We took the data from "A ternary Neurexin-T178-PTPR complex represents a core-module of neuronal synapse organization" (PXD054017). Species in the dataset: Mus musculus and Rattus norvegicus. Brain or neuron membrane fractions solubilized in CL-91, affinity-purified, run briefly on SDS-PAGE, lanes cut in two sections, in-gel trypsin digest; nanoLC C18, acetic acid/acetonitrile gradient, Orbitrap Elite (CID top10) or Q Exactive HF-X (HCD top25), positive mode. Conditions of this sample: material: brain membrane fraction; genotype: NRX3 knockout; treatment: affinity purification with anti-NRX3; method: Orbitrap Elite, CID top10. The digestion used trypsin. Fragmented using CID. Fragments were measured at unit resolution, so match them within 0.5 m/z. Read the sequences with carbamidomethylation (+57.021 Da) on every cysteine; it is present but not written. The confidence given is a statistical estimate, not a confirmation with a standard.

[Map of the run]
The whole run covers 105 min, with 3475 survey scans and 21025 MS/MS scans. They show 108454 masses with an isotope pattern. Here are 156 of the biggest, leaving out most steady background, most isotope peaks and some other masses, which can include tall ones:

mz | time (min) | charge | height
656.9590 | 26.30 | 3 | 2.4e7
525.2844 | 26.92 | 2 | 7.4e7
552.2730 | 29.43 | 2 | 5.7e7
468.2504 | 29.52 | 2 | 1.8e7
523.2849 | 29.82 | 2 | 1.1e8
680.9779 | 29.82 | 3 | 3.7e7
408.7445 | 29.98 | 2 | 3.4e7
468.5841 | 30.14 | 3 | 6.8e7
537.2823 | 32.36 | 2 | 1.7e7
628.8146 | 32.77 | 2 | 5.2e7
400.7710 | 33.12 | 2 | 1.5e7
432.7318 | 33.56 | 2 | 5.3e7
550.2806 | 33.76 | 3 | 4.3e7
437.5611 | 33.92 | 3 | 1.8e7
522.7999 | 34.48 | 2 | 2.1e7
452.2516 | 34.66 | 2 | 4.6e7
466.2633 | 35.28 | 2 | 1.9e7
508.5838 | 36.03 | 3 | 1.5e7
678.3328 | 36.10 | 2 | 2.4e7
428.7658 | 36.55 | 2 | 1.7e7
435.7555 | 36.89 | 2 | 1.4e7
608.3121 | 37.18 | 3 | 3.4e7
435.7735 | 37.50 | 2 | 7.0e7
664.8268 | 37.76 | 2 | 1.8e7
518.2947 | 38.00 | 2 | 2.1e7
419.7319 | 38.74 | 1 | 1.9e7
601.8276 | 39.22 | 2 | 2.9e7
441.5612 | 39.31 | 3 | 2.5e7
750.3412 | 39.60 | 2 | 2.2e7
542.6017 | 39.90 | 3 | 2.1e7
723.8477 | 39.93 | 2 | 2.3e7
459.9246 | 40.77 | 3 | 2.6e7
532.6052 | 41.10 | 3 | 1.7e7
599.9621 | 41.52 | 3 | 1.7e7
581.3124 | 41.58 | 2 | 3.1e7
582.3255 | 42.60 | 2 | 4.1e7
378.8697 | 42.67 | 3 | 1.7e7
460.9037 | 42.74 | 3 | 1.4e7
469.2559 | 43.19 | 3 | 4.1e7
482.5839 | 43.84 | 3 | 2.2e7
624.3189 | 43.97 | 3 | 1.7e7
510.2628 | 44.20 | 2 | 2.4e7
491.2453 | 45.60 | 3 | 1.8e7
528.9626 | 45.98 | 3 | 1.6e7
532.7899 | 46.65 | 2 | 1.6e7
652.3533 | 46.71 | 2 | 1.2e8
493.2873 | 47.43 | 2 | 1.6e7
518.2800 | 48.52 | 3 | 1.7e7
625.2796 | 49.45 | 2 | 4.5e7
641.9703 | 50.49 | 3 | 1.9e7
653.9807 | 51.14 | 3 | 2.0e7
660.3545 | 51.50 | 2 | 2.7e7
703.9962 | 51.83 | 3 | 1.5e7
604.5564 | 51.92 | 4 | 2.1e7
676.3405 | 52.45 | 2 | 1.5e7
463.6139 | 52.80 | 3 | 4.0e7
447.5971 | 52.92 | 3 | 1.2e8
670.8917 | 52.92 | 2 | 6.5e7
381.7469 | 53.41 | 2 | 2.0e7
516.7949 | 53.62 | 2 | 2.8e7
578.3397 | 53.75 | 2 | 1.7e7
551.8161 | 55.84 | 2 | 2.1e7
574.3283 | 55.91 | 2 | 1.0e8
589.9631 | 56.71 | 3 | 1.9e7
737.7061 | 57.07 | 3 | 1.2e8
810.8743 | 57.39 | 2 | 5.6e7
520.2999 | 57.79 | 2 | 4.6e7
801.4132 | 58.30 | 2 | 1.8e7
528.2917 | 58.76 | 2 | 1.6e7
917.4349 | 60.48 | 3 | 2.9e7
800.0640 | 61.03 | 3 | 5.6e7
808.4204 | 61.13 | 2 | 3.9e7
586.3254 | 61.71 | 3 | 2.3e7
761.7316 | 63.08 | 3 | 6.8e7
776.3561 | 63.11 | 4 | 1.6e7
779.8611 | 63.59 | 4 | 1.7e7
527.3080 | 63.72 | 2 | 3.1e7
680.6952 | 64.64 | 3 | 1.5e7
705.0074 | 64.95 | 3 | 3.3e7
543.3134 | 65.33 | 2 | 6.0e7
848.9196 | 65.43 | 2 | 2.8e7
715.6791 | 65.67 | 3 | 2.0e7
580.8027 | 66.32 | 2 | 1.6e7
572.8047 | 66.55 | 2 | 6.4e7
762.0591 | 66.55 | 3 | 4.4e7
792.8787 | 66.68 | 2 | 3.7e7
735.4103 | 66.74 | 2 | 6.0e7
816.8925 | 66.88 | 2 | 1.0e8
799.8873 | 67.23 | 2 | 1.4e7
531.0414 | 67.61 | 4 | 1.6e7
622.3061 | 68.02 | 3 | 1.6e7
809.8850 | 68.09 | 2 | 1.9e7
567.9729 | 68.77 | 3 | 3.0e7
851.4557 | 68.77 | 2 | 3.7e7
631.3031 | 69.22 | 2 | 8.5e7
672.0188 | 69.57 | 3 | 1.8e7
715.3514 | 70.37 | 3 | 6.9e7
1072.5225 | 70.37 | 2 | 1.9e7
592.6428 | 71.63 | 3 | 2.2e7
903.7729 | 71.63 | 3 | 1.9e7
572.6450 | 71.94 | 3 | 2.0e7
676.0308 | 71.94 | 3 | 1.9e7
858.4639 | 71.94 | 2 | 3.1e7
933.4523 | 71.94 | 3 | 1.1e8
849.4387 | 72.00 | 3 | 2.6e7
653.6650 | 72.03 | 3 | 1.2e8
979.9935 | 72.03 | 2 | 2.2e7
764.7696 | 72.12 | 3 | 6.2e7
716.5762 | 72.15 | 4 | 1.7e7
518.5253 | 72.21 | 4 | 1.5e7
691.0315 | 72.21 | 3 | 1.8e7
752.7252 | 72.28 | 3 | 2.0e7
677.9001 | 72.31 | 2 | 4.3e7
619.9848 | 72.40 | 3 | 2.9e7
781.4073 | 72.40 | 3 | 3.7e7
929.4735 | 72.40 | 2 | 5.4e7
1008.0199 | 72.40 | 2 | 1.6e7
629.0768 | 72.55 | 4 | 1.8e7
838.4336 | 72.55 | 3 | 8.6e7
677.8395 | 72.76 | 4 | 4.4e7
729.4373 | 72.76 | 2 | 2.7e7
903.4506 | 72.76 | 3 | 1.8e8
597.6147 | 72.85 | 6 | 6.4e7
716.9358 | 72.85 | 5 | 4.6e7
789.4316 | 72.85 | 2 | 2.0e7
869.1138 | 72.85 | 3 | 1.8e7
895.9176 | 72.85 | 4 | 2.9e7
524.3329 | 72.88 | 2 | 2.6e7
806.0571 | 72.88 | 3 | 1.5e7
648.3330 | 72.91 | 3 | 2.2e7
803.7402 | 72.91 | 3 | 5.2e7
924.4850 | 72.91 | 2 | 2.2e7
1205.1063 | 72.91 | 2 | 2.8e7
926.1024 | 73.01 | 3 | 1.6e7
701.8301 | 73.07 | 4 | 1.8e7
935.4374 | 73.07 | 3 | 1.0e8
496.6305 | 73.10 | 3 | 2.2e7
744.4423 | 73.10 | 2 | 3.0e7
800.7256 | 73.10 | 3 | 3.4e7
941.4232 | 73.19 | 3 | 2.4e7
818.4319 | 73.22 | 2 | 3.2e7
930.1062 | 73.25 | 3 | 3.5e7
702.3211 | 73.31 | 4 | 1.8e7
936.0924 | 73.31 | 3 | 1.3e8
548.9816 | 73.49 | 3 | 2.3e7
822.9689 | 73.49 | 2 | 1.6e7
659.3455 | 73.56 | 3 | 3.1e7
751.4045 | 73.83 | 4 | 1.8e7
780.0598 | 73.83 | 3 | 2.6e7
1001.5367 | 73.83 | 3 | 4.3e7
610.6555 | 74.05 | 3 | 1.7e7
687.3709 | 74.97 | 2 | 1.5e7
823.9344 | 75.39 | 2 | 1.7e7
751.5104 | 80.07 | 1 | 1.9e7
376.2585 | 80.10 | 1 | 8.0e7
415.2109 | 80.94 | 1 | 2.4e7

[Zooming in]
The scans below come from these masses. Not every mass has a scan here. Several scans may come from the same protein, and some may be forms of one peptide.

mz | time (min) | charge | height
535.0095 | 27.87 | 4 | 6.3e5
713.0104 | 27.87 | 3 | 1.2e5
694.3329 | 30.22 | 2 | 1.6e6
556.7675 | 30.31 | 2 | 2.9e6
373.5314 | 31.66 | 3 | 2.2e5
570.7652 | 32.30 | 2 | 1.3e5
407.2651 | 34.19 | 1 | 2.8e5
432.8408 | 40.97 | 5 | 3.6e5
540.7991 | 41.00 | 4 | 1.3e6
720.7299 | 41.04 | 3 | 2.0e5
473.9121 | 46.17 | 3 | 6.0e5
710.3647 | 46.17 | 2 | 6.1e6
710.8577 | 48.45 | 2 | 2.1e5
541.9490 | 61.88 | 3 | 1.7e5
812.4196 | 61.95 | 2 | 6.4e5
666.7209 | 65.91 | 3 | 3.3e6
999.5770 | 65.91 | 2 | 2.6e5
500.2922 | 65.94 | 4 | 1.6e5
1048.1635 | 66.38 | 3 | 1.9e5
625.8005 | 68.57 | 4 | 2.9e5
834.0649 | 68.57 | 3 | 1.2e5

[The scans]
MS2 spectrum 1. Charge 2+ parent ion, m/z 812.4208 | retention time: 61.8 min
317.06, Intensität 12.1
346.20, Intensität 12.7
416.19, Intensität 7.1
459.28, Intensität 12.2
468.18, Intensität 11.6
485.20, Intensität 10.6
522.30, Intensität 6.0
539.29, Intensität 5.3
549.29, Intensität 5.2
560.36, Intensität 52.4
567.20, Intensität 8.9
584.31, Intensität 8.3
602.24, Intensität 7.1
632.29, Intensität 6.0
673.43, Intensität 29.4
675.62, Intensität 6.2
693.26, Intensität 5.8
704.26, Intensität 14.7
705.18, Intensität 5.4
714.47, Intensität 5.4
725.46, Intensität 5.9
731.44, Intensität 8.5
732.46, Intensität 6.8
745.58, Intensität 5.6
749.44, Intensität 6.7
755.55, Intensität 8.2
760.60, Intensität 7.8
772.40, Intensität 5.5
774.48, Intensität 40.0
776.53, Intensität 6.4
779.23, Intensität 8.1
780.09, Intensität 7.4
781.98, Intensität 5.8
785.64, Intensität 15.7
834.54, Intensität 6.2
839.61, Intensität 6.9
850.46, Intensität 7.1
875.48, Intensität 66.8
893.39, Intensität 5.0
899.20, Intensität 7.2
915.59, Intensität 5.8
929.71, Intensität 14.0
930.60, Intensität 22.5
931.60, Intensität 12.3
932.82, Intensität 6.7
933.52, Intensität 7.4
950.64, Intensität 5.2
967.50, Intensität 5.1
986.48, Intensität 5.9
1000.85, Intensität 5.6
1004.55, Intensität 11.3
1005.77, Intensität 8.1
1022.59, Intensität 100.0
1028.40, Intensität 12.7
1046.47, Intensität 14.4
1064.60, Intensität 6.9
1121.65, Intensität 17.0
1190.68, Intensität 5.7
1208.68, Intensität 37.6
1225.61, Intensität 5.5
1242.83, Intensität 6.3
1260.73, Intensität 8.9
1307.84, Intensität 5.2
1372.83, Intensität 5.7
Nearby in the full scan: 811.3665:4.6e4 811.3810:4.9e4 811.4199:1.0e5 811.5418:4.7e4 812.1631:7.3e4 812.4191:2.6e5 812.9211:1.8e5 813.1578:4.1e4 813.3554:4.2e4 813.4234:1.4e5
Fragment ions: 346.20 = y(3) +NGR, 459.28 = y(4) +I, 560.36 = y(5) +T, 673.43 = y(6) +L, 774.48 = y(7) +T, 875.48 = y(8) +T, 1022.59 = y(9) +F, 1121.65 = y(10) +V, 1208.68 = y(11) +S, 1307.84 = y(12) +V, 317.06 = b(3) +SND, 416.19 = b(4) +V, 602.24 = b(6) +SV, 749.44 = b(7) +F, 850.46 = b(8) +T, 1064.60 = b(10) +TL, 1004.55 = y(9)-H2O, 1190.68 = y(11)-H2O, 485.20 = b(5)-H2O, 584.31 = b(6)-H2O, 731.44 = b(7)-H2O, 933.52 = b(9)-H2O, 1046.47 = b(10)-H2O, 1260.73 = b(12)-H2O
Interpretation: SNDVSVFTTLTINGR
Probability: 99%
From: Rap guanine nucleotide exchange factor 4 (Rapgef4, Q9EQZ6, Mus musculus)

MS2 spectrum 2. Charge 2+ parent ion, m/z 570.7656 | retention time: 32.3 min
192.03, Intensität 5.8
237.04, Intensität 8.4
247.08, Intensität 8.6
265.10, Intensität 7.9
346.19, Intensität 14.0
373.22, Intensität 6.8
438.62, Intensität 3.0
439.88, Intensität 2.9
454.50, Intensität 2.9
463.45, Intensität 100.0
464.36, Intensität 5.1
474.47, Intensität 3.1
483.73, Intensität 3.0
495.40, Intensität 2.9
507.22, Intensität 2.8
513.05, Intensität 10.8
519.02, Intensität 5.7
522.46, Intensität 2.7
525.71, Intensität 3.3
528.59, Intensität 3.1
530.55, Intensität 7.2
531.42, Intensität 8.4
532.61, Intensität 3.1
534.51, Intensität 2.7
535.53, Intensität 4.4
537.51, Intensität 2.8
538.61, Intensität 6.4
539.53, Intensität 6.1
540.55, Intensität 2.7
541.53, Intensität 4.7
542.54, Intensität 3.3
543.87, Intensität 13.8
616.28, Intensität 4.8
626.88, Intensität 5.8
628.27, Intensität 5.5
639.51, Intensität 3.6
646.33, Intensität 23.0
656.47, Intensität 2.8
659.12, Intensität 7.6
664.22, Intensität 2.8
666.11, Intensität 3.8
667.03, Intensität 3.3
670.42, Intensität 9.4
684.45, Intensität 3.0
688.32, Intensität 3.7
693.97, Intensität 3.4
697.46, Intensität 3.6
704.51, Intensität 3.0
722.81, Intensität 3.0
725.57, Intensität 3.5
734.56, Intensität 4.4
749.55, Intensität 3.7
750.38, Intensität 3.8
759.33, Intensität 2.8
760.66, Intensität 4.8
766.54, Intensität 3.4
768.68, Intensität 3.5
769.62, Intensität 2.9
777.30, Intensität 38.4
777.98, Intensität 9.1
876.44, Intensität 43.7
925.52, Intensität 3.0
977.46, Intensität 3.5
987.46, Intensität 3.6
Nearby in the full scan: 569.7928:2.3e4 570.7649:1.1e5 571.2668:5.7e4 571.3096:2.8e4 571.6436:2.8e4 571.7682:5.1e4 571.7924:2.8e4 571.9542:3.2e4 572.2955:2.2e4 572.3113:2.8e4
Fragment ions: 373.22 = y(3) +PEK, 531.42 = y(5) +GT, 646.33 = y(6) +S[+27.9949], 777.30 = y(7) +M, 876.44 = y(8) +V, 977.46 = y(9) +T, 265.10 = b(2) +YT, 628.27 = y(6)-H2O, 759.33 = y(7)-H2O, 247.08 = b(2)-H2O, 346.19 = b(3)-H2O, 750.38 = b(7)-H2O, 237.04 = a(2), 532.61 = y(5) isotope
Interpretation: YTVMS[+27.9949]GTPEK
Probability: 90%
From: Rap guanine nucleotide exchange factor 4 (Rapgef4, Q9EQZ6, Mus musculus) (or a close relative)

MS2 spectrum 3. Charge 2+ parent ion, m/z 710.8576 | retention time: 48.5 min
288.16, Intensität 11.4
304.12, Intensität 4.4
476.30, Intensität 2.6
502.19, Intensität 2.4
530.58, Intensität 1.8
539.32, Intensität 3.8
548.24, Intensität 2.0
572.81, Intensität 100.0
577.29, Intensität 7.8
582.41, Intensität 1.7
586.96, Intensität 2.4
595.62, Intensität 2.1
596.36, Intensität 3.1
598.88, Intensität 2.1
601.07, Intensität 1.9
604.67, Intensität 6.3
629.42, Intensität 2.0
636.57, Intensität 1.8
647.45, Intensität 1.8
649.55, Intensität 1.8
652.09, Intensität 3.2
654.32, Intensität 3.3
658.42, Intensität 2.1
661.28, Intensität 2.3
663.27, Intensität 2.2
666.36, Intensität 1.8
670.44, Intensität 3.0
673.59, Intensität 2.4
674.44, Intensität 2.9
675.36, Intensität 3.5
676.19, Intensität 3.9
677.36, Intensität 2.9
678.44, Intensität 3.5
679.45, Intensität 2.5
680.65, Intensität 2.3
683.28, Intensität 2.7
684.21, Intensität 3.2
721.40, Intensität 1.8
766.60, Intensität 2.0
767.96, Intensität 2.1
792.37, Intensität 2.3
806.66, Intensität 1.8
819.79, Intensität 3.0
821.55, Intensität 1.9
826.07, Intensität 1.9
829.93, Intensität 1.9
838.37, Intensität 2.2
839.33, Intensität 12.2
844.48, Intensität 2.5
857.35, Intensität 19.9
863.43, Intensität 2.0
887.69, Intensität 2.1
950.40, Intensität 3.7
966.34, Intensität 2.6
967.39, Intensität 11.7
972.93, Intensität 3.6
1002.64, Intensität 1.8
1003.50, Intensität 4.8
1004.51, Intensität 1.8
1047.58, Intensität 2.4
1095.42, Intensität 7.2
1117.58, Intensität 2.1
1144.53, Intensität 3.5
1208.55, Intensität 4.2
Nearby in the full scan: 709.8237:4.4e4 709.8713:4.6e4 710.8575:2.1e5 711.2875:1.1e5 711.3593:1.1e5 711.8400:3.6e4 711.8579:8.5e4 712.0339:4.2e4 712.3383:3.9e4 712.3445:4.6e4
Fragment ions: 304.12 = y(2) +ER, 476.30 = y(4) +GD, 577.29 = y(5) +T, 839.33 = y(7) +FN[+0.9840], 967.39 = y(8) +Q, 1095.42 = y(9) +Q, 1208.55 = y(10) +L, 661.28 = y(11)^2 +L, 844.48 = b(7), 1117.58 = b(10) +TGD, 950.40 = y(8)-NH3
Interpretation: VLLQQFN[+0.9840]TGDER
Probability: 98%
From: Rap guanine nucleotide exchange factor 4 (Rapgef4, Q9EQZ6, Mus musculus)

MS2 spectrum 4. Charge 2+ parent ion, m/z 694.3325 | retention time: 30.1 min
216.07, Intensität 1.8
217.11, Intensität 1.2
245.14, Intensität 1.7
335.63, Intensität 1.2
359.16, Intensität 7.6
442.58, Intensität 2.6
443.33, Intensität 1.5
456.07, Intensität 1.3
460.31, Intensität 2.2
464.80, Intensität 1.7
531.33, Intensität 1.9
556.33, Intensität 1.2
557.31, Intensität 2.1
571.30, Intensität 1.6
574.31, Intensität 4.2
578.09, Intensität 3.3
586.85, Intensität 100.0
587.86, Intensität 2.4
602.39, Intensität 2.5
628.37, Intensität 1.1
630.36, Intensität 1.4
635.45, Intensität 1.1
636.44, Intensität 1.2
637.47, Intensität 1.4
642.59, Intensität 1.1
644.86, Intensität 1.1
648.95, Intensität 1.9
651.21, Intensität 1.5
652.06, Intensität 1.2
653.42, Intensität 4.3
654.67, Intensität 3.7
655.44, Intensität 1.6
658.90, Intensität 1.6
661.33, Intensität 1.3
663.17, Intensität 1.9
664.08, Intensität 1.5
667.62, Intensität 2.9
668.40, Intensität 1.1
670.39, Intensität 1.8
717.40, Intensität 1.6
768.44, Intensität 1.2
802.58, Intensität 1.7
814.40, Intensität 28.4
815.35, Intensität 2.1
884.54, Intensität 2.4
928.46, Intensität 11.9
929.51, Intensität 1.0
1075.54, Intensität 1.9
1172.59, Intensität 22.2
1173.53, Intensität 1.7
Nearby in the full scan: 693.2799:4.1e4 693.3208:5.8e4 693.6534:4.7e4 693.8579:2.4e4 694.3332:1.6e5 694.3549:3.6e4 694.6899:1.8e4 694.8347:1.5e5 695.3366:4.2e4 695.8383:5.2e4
Fragment ions: 602.39 = y(6), 359.16 = y(7)^2 +D, 814.40 = y(8) +P, 1172.59 = y(11) +PFN, 586.85 = y(11)^2, 574.31 = b(5), 557.31 = b(5)-NH3, 653.42 = b(6)-H2O, 928.46 = y(9) or b(9), 815.35 = y(8) isotope, 1173.53 = y(11) isotope
Interpretation: SQPFNPDAAQANK
Probability: 99%
From: Rap guanine nucleotide exchange factor 4 (Rapgef4, Q9EQZ6, Mus musculus)

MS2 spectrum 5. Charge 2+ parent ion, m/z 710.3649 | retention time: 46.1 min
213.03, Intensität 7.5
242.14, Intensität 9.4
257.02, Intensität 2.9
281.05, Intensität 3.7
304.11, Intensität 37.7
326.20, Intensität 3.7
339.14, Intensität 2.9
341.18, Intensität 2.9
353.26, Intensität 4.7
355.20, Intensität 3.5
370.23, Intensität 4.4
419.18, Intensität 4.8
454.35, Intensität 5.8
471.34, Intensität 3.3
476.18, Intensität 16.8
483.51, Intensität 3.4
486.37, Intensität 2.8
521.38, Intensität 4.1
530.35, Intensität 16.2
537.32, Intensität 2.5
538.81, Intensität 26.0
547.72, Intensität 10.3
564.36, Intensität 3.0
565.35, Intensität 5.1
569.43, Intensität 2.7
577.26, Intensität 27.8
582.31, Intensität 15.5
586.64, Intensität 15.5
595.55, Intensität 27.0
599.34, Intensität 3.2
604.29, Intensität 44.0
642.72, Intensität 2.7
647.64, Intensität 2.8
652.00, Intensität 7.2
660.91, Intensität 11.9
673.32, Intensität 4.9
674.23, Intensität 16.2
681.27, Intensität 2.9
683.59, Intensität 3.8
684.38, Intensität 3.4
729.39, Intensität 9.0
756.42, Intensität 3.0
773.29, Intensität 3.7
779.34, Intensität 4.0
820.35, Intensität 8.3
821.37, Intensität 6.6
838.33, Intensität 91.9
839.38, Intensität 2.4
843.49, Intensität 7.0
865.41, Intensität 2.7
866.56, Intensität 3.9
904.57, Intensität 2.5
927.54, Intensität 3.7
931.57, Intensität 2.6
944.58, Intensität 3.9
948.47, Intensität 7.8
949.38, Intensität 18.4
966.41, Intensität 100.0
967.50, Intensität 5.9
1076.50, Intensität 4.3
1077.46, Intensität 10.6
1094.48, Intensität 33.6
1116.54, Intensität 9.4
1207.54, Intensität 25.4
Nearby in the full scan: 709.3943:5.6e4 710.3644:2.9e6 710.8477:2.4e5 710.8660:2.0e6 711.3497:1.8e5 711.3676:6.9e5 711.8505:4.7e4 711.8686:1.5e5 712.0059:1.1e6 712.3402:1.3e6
Against scan 3, the neutral mass is about 0.99 Da lighter. The peaks in common include that scan's y(2), y(4), y(5) and y(11)^2.
Fragment ions: 304.11 = y(2) +ER, 419.18 = y(3) +D, 476.18 = y(4) +G, 577.26 = y(5) +T, 838.33 = y(7) +FN, 966.41 = y(8) +Q, 1094.48 = y(9) +Q, 547.72 = y(9)^2, 1207.54 = y(10) +L, 604.29 = y(10)^2, 660.91 = y(11)^2 +L, 213.03 = b(2) +VL, 326.20 = b(3) +L, 454.35 = b(4) +Q, 582.31 = b(5) +Q, 729.39 = b(6) +F, 843.49 = b(7) +N, 944.58 = b(8) +T, 1116.54 = b(10) +GD, 673.32 = y(6)-H2O, 674.23 = y(6)-NH3, 820.35 = y(7)-H2O, 948.47 = y(8)-H2O, 949.38 = y(8)-NH3, 1076.50 = y(9)-H2O, 1077.46 = y(9)-NH3, 538.81 = y(9)-H2O^2, 564.36 = b(5)-H2O, 565.35 = b(5)-NH3, 927.54 = b(8)-NH3, 839.38 = y(7) isotope, 967.50 = y(8) isotope
Interpretation: VLLQQFNTGDER
Probability: 99%
From: Rap guanine nucleotide exchange factor 4 (Rapgef4, Q9EQZ6, Mus musculus)

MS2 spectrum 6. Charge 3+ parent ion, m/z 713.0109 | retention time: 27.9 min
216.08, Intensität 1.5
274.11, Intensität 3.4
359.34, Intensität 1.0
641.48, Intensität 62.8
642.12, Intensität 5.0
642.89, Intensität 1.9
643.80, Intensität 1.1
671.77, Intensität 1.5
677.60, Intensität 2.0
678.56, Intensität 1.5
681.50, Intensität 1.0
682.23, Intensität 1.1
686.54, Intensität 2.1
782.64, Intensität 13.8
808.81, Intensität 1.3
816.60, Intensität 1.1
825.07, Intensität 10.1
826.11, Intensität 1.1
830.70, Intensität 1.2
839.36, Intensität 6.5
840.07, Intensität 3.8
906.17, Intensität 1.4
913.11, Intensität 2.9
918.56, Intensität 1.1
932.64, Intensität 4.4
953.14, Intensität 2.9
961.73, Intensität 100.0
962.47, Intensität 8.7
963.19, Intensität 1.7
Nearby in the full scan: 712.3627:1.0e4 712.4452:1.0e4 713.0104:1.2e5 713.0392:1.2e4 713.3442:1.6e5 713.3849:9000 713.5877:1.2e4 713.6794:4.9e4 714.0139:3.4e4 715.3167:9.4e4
Fragment ions: 274.11 = y(2) +VR, 782.64 = y(14)^2, 913.11 = y(16)^2 +FN, 961.73 = y(17)^2 +P, 932.64 = b(17)^2
Interpretation: SQPFNPDAAQANKNHQDVR
Probability: 90%
From: Rap guanine nucleotide exchange factor 4 (Rapgef4, Q9EQZ6, Mus musculus)

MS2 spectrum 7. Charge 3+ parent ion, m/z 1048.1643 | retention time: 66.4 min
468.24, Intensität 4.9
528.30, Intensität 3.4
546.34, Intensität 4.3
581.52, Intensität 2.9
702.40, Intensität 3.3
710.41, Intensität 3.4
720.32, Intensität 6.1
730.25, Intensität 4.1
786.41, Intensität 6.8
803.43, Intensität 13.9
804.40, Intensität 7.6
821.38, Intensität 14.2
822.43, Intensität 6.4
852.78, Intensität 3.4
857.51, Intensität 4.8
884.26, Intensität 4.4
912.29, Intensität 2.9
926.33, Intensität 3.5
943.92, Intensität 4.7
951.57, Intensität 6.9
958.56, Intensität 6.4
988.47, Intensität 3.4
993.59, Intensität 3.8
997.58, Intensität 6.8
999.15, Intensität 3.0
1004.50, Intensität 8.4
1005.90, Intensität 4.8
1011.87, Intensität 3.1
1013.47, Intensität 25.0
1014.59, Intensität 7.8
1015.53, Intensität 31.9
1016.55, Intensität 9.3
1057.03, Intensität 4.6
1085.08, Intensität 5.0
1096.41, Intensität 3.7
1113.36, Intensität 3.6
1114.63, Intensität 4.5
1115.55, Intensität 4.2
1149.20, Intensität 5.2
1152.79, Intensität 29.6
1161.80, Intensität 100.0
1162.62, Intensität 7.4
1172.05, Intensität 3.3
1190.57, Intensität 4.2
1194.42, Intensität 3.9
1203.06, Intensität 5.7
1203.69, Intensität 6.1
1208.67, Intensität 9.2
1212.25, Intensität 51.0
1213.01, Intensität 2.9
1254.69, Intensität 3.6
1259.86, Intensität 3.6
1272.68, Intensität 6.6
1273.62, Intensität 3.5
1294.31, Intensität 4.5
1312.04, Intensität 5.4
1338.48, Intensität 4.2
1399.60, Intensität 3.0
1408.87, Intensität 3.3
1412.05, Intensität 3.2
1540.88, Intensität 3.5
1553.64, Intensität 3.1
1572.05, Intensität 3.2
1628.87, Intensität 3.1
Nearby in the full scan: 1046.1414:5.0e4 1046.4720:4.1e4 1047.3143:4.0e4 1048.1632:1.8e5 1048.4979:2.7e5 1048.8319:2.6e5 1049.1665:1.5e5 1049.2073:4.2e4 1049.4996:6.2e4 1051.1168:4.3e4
Fragment ions: 468.24 = y(4), 710.41 = y(6) +EL, 857.51 = y(7) +F, 958.56 = y(8) +T, 1015.53 = y(9) +G, 1114.63 = y(10) +V, 1272.68 = y(12) +GT, 1628.87 = y(16), 1161.80 = y(22)^2, 1212.25 = y(23)^2 +T, 720.32 = b(6), 821.38 = b(7) +T, 997.58 = y(9)-H2O, 1254.69 = y(12)-H2O, 1152.79 = y(22)-H2O^2, 702.40 = b(6)-H2O, 803.43 = b(7)-H2O, 1013.47 = b(9)-H2O, 822.43 = b(7) isotope, 1016.55 = y(9) isotope, 1273.62 = y(12) isotope
Interpretation: EQFDSLTPLPEQEGPTTGTVGTFELM[+15.9949]SSK
Probability: 99%
From: Rap guanine nucleotide exchange factor 4 (Rapgef4, Q9EQZ6, Mus musculus)

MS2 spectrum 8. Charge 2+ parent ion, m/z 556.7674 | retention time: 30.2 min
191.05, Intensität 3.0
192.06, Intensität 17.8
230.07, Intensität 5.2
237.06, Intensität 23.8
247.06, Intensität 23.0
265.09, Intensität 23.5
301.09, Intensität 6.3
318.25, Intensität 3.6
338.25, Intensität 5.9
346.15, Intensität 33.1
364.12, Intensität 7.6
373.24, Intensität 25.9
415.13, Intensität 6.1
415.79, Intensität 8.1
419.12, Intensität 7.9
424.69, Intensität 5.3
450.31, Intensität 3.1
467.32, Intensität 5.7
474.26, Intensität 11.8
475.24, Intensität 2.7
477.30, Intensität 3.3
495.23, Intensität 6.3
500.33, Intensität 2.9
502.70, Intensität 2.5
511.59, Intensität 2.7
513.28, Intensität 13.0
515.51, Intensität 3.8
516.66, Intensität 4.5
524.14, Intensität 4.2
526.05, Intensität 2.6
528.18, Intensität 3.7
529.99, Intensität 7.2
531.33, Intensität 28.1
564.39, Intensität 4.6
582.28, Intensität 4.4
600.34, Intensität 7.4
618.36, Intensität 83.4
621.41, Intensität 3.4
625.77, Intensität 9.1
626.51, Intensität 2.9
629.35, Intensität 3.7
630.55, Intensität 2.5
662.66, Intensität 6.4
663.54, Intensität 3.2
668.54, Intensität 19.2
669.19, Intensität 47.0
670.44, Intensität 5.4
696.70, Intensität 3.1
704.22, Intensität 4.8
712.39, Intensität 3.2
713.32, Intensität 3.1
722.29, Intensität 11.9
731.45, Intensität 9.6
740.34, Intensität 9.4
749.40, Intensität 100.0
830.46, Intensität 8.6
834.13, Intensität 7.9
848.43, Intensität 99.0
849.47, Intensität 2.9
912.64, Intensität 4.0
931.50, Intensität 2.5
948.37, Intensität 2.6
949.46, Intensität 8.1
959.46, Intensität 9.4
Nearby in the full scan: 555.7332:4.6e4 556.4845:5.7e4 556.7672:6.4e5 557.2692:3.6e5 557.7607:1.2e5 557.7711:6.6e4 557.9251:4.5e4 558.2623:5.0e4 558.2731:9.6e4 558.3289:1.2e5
Relative to scan 2, the neutral mass is about 28.00 Da lighter. Recurring here: scan 2's b(2), y(3) and y(5). Shifted by that mass: that scan's y(6) to 618.36, y(7) to 749.40, y(8) to 848.43, y(9) to 949.46.
Fragment ions: 373.24 = y(3) +PEK, 474.26 = y(4) +T, 531.33 = y(5) +G, 618.36 = y(6) +S, 749.40 = y(7) +M, 848.43 = y(8) +V, 424.69 = y(8)^2, 949.46 = y(9) +T, 265.09 = b(2) +YT, 364.12 = b(3) +V, 495.23 = b(4) +M, 582.28 = b(5) +S, 740.34 = b(7) +GT, 513.28 = y(5)-H2O, 600.34 = y(6)-H2O, 731.45 = y(7)-H2O, 830.46 = y(8)-H2O, 415.79 = y(8)-H2O^2, 931.50 = y(9)-H2O, 247.06 = b(2)-H2O, 346.15 = b(3)-H2O, 477.30 = b(4)-H2O, 722.29 = b(7)-H2O, 948.37 = b(9)-H2O, 237.06 = a(2), 467.32 = a(4), 712.39 = a(7), 849.47 = y(8) isotope
Interpretation: YTVMSGTPEK
Probability: 99%
From: Rap guanine nucleotide exchange factor 4 (Rapgef4, Q9EQZ6, Mus musculus) (or a close relative)

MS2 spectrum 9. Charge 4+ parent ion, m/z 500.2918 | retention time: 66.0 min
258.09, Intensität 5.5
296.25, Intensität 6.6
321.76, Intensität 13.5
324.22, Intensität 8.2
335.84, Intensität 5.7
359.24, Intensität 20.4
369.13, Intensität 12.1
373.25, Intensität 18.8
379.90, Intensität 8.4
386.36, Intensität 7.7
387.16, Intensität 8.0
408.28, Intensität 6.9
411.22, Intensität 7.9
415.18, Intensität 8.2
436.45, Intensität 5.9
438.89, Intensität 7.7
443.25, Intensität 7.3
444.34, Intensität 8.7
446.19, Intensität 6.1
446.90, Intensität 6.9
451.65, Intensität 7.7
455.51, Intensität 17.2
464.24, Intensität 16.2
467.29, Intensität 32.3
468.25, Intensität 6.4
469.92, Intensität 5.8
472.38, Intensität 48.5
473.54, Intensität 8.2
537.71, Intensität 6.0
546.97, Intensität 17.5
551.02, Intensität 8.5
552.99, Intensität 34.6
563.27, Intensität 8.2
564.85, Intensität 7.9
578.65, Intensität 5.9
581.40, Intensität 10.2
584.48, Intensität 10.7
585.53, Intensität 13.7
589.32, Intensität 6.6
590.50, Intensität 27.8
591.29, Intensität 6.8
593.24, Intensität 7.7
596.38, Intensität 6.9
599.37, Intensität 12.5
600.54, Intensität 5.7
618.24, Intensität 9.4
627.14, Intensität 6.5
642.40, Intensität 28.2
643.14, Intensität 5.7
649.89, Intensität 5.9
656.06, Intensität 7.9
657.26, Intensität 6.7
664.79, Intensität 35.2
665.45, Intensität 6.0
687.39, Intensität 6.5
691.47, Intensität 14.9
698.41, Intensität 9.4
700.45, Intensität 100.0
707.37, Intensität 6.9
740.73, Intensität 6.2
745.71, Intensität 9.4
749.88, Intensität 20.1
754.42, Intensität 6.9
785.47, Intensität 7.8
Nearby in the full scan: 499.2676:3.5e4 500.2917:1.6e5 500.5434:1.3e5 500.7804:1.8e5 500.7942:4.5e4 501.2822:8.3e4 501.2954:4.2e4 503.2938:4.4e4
Fragment ions: 359.24 = y(3) +IVK, 472.38 = y(4) +I, 585.53 = y(5) +L, 321.76 = y(6)^2 +G, 664.79 = y(13)^2, 700.45 = y(14)^2 +A, 467.29 = y(14)^3, 749.88 = y(15)^2 +V, 552.99 = y(17)^3 +SA, 599.37 = b(6), 707.37 = b(15)^2, 324.22 = b(3)-H2O, 411.22 = b(4)-H2O, 581.40 = b(6)-H2O, 698.41 = b(15)-H2O^2, 642.40 = y(6) or a(7), 473.54 = y(4) isotope, 600.54 = b(6) isotope
Interpretation: EVISAVADKLGSGEGLIIVK
Probability: 99%
From: Rap guanine nucleotide exchange factor 4 (Rapgef4, Q9EQZ6, Mus musculus)

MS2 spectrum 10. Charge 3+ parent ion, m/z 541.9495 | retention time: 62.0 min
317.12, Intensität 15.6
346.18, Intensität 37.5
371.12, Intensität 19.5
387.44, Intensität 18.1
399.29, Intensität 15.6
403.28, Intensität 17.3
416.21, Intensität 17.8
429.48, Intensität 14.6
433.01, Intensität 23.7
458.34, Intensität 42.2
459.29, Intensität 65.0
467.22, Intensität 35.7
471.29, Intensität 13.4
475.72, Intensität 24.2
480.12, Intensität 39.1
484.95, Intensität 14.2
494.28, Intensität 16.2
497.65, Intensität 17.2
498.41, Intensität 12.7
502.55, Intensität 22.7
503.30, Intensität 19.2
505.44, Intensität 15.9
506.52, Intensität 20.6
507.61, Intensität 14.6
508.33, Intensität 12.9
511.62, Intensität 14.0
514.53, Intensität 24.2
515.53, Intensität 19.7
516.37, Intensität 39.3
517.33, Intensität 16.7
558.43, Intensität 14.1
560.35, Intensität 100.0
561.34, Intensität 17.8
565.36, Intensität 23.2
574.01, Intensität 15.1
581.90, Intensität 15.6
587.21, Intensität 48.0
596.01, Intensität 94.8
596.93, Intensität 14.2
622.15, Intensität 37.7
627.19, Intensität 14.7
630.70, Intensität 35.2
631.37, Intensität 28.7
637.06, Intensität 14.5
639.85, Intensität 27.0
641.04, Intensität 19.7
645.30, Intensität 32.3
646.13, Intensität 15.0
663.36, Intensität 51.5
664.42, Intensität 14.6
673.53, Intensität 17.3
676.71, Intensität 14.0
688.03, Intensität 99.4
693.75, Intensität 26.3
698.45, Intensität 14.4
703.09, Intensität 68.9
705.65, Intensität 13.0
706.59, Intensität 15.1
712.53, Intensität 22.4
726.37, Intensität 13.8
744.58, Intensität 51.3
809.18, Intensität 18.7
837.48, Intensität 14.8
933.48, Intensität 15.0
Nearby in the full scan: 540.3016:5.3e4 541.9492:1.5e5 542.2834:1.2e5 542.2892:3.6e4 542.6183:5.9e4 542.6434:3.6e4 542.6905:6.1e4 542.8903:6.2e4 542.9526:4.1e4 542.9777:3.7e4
The same neutral mass as scan 1, at another charge and at about the same time. The peaks in common include that scan's b(3), b(4), y(3), y(4), y(5) and y(6).
Fragment ions: 346.18 = y(3) +NGR, 459.29 = y(4) +I, 560.35 = y(5) +T, 673.53 = y(6) +L, 317.12 = b(3) +SND, 416.21 = b(4) +V, 503.30 = b(5) +S, 639.85 = b(12)^2, 467.22 = b(9)-H2O^2, 688.03 = b(13)-H2O^2
Interpretation: SNDVSVFTTLTINGR
Probability: 99%
From: Rap guanine nucleotide exchange factor 4 (Rapgef4, Q9EQZ6, Mus musculus)

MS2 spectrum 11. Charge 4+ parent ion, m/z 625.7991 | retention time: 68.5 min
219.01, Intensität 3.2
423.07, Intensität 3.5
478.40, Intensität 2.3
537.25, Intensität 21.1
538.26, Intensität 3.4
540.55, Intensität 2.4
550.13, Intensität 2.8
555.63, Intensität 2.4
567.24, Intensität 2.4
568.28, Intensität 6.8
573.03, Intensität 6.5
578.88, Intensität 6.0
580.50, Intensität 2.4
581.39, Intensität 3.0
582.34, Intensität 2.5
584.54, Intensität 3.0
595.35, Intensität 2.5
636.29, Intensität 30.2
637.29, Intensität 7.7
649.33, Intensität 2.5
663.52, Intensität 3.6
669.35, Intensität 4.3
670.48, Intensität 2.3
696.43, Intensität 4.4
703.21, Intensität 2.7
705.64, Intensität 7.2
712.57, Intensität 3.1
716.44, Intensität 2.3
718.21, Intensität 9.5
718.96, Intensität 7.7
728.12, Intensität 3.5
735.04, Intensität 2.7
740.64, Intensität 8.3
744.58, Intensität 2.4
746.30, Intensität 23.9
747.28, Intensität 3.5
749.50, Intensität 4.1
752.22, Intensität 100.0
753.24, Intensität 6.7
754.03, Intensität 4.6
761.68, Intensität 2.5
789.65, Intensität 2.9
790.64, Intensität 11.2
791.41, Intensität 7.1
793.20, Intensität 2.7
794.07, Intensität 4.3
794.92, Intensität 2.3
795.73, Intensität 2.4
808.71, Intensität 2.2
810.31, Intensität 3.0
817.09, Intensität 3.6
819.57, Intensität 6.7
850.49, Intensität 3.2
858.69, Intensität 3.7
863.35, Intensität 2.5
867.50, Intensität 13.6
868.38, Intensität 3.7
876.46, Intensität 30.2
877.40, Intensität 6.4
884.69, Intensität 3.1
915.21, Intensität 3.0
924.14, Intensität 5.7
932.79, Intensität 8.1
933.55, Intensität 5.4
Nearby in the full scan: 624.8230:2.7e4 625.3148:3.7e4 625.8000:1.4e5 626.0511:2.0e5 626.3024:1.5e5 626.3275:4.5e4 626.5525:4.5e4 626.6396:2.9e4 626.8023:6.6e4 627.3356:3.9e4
Fragment ions: 537.25 = y(4), 636.29 = y(5) +V, 749.50 = y(6) +L, 752.22 = y(19)^3, 876.46 = b(15)^2, 932.79 = b(16)^2 +L, 746.30 = y(19)-H2O^3, 867.50 = b(15)-H2O^2, 538.26 = y(4) isotope, 637.29 = y(5) isotope
Interpretation: DMTFTHEGNKTFIDNLVNFEK
Probability: 99%
From: Rap guanine nucleotide exchange factor 4 (Rapgef4, Q9EQZ6, Mus musculus)

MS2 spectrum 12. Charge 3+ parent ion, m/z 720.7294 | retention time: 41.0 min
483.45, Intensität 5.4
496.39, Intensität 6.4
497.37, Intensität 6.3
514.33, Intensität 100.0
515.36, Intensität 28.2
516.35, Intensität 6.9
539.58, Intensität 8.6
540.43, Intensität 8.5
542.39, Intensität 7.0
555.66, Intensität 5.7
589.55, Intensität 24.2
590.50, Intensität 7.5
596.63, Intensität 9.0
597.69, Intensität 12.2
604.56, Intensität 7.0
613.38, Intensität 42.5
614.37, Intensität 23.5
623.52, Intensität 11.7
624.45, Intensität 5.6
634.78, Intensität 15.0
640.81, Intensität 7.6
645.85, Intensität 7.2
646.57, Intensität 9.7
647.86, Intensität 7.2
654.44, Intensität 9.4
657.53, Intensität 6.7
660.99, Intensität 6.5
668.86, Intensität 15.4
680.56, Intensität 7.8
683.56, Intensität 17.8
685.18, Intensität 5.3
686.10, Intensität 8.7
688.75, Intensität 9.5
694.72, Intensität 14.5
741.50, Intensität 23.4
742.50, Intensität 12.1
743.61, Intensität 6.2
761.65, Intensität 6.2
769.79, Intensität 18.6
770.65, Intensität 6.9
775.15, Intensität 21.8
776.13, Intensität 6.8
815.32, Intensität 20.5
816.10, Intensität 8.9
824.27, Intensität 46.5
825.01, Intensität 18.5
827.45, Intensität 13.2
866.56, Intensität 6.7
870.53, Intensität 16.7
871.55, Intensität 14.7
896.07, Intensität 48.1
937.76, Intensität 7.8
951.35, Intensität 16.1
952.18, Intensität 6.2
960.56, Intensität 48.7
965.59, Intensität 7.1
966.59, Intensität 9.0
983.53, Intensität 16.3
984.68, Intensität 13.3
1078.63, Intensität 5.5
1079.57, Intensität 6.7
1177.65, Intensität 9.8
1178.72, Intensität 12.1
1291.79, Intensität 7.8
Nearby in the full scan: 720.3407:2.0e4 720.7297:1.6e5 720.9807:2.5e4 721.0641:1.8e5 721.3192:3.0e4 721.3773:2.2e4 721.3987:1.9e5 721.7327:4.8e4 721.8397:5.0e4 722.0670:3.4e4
Fragment ions: 514.33 = y(5), 613.38 = y(6) +V, 741.50 = y(7) +K, 870.53 = y(8) +E, 983.53 = y(9) +L, 647.86 = y(12)^2 +VLV, 769.79 = y(14)^2 +QD, 827.45 = y(15)^2 +D, 866.56 = b(7), 1078.63 = b(9) +VL, 1177.65 = b(10) +V, 645.85 = b(11)^2 +L, 824.27 = b(14)^2 +EKV, 496.39 = y(5)-H2O, 966.59 = y(9)-NH3, 1178.72 = y(11)-NH3, 589.55 = b(10)^2 or y(11)-H2O^2, 515.36 = y(5) isotope, 742.50 = y(7) isotope
Interpretation: LKEHDQDVLVLEKVPAGNR
Probability: 99%
From: Rap guanine nucleotide exchange factor 4 (Rapgef4, Q9EQZ6, Mus musculus)

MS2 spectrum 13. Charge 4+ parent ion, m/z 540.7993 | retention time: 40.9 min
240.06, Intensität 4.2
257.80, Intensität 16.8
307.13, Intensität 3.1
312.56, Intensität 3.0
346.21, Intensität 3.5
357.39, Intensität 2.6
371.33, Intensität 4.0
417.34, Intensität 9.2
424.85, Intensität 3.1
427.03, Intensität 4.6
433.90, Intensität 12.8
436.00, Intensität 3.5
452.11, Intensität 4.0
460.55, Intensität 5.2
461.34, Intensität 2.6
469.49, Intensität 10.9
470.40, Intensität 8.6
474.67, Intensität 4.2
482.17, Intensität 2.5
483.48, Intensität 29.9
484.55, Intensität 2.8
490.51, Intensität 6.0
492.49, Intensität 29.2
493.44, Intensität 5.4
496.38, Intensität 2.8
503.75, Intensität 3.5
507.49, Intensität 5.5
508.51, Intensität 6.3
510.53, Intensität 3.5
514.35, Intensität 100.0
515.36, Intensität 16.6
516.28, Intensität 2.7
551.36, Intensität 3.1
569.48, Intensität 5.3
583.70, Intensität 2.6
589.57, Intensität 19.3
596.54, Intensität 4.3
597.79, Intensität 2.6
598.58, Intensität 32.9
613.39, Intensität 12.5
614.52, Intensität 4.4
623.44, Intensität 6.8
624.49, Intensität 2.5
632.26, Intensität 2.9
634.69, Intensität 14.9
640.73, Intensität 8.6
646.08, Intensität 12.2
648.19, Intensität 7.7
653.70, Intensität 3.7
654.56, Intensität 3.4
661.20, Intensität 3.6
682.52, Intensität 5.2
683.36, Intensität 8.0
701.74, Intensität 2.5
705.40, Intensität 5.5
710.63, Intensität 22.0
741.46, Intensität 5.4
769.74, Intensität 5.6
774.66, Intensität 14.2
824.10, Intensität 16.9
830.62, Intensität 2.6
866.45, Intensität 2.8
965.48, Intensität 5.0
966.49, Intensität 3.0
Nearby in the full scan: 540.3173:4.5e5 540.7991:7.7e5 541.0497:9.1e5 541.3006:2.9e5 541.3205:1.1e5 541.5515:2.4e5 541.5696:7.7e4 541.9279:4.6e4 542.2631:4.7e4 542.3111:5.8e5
Same neutral mass as scan 12, in a different charge state and at about the same time. Recurring here: that scan's b(7), b(11)^2, b(14)^2, y(5), y(6), y(7), y(12)^2 and y(14)^2.
Fragment ions: 346.21 = y(3) +GNR, 417.34 = y(4) +A, 514.35 = y(5) +P, 257.80 = y(5)^2, 613.39 = y(6) +V, 741.46 = y(7) +K, 492.49 = y(9)^2 +LE, 598.58 = y(11)^2 +LV, 648.19 = y(12)^2 +V, 769.74 = y(14)^2 +QD, 640.73 = y(17)^3 +EHD, 371.33 = b(3) +LKE, 508.51 = b(4) +H, 623.44 = b(5) +D, 866.45 = b(7) +QD, 433.90 = b(7)^2, 965.48 = b(8) +V, 646.08 = b(11)^2 +LVL, 710.63 = b(12)^2 +E, 774.66 = b(13)^2 +K, 824.10 = b(14)^2 +V, 496.38 = y(5)-H2O, 483.48 = b(8)^2 or y(9)-H2O^2, 589.57 = b(10)^2 or y(11)-H2O^2, 515.36 = y(5) isotope, 614.52 = y(6) isotope, 624.49 = b(5) isotope, 966.49 = b(8) isotope
Interpretation: LKEHDQDVLVLEKVPAGNR
Probability: 99%
From: Rap guanine nucleotide exchange factor 4 (Rapgef4, Q9EQZ6, Mus musculus)

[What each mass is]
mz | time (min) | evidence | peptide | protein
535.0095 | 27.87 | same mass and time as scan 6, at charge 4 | SQPFNPDAAQANKNHQDVR | Rapgef4
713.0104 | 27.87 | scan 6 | SQPFNPDAAQANKNHQDVR | Rapgef4
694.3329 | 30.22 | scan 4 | SQPFNPDAAQANK | Rapgef4
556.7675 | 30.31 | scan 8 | YTVMSGTPEK | Rapgef4 (or a close relative)
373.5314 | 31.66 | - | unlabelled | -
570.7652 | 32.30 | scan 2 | YTVMS[+27.9949]GTPEK | Rapgef4 (or a close relative)
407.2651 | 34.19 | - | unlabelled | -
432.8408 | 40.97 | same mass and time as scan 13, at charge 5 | LKEHDQDVLVLEKVPAGNR | Rapgef4
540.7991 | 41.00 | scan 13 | LKEHDQDVLVLEKVPAGNR | Rapgef4
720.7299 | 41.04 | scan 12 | LKEHDQDVLVLEKVPAGNR | Rapgef4
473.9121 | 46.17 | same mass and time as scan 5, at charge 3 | VLLQQFNTGDER | Rapgef4
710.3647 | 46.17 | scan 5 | VLLQQFNTGDER | Rapgef4
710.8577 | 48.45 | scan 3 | VLLQQFN[+0.9840]TGDER | Rapgef4
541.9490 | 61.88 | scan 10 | SNDVSVFTTLTINGR | Rapgef4
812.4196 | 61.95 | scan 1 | SNDVSVFTTLTINGR | Rapgef4
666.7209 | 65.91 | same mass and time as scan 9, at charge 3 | EVISAVADKLGSGEGLIIVK | Rapgef4
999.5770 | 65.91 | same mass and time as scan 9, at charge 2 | EVISAVADKLGSGEGLIIVK | Rapgef4
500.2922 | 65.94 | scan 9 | EVISAVADKLGSGEGLIIVK | Rapgef4
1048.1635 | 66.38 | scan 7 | EQFDSLTPLPEQEGPTTGTVGTFELM[+15.9949]SSK | Rapgef4
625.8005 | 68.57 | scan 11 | DMTFTHEGNKTFIDNLVNFEK | Rapgef4
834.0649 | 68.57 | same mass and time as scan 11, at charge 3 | DMTFTHEGNKTFIDNLVNFEK | Rapgef4

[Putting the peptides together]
- Scans 1, 2, 3, 4, 5, 6, 7, 8, 9, 10, 11, 12 and 13: 9 peptides of Rap guanine nucleotide exchange factor 4 (Rapgef4, Q9EQZ6, Mus musculus). These scans cover residues 467-485, 498-507, 646-657, 694-713, 725-739, 746-774, 930-950 and 966-984 of its 1011 residues. 1 of the peptides could also come from a close relative.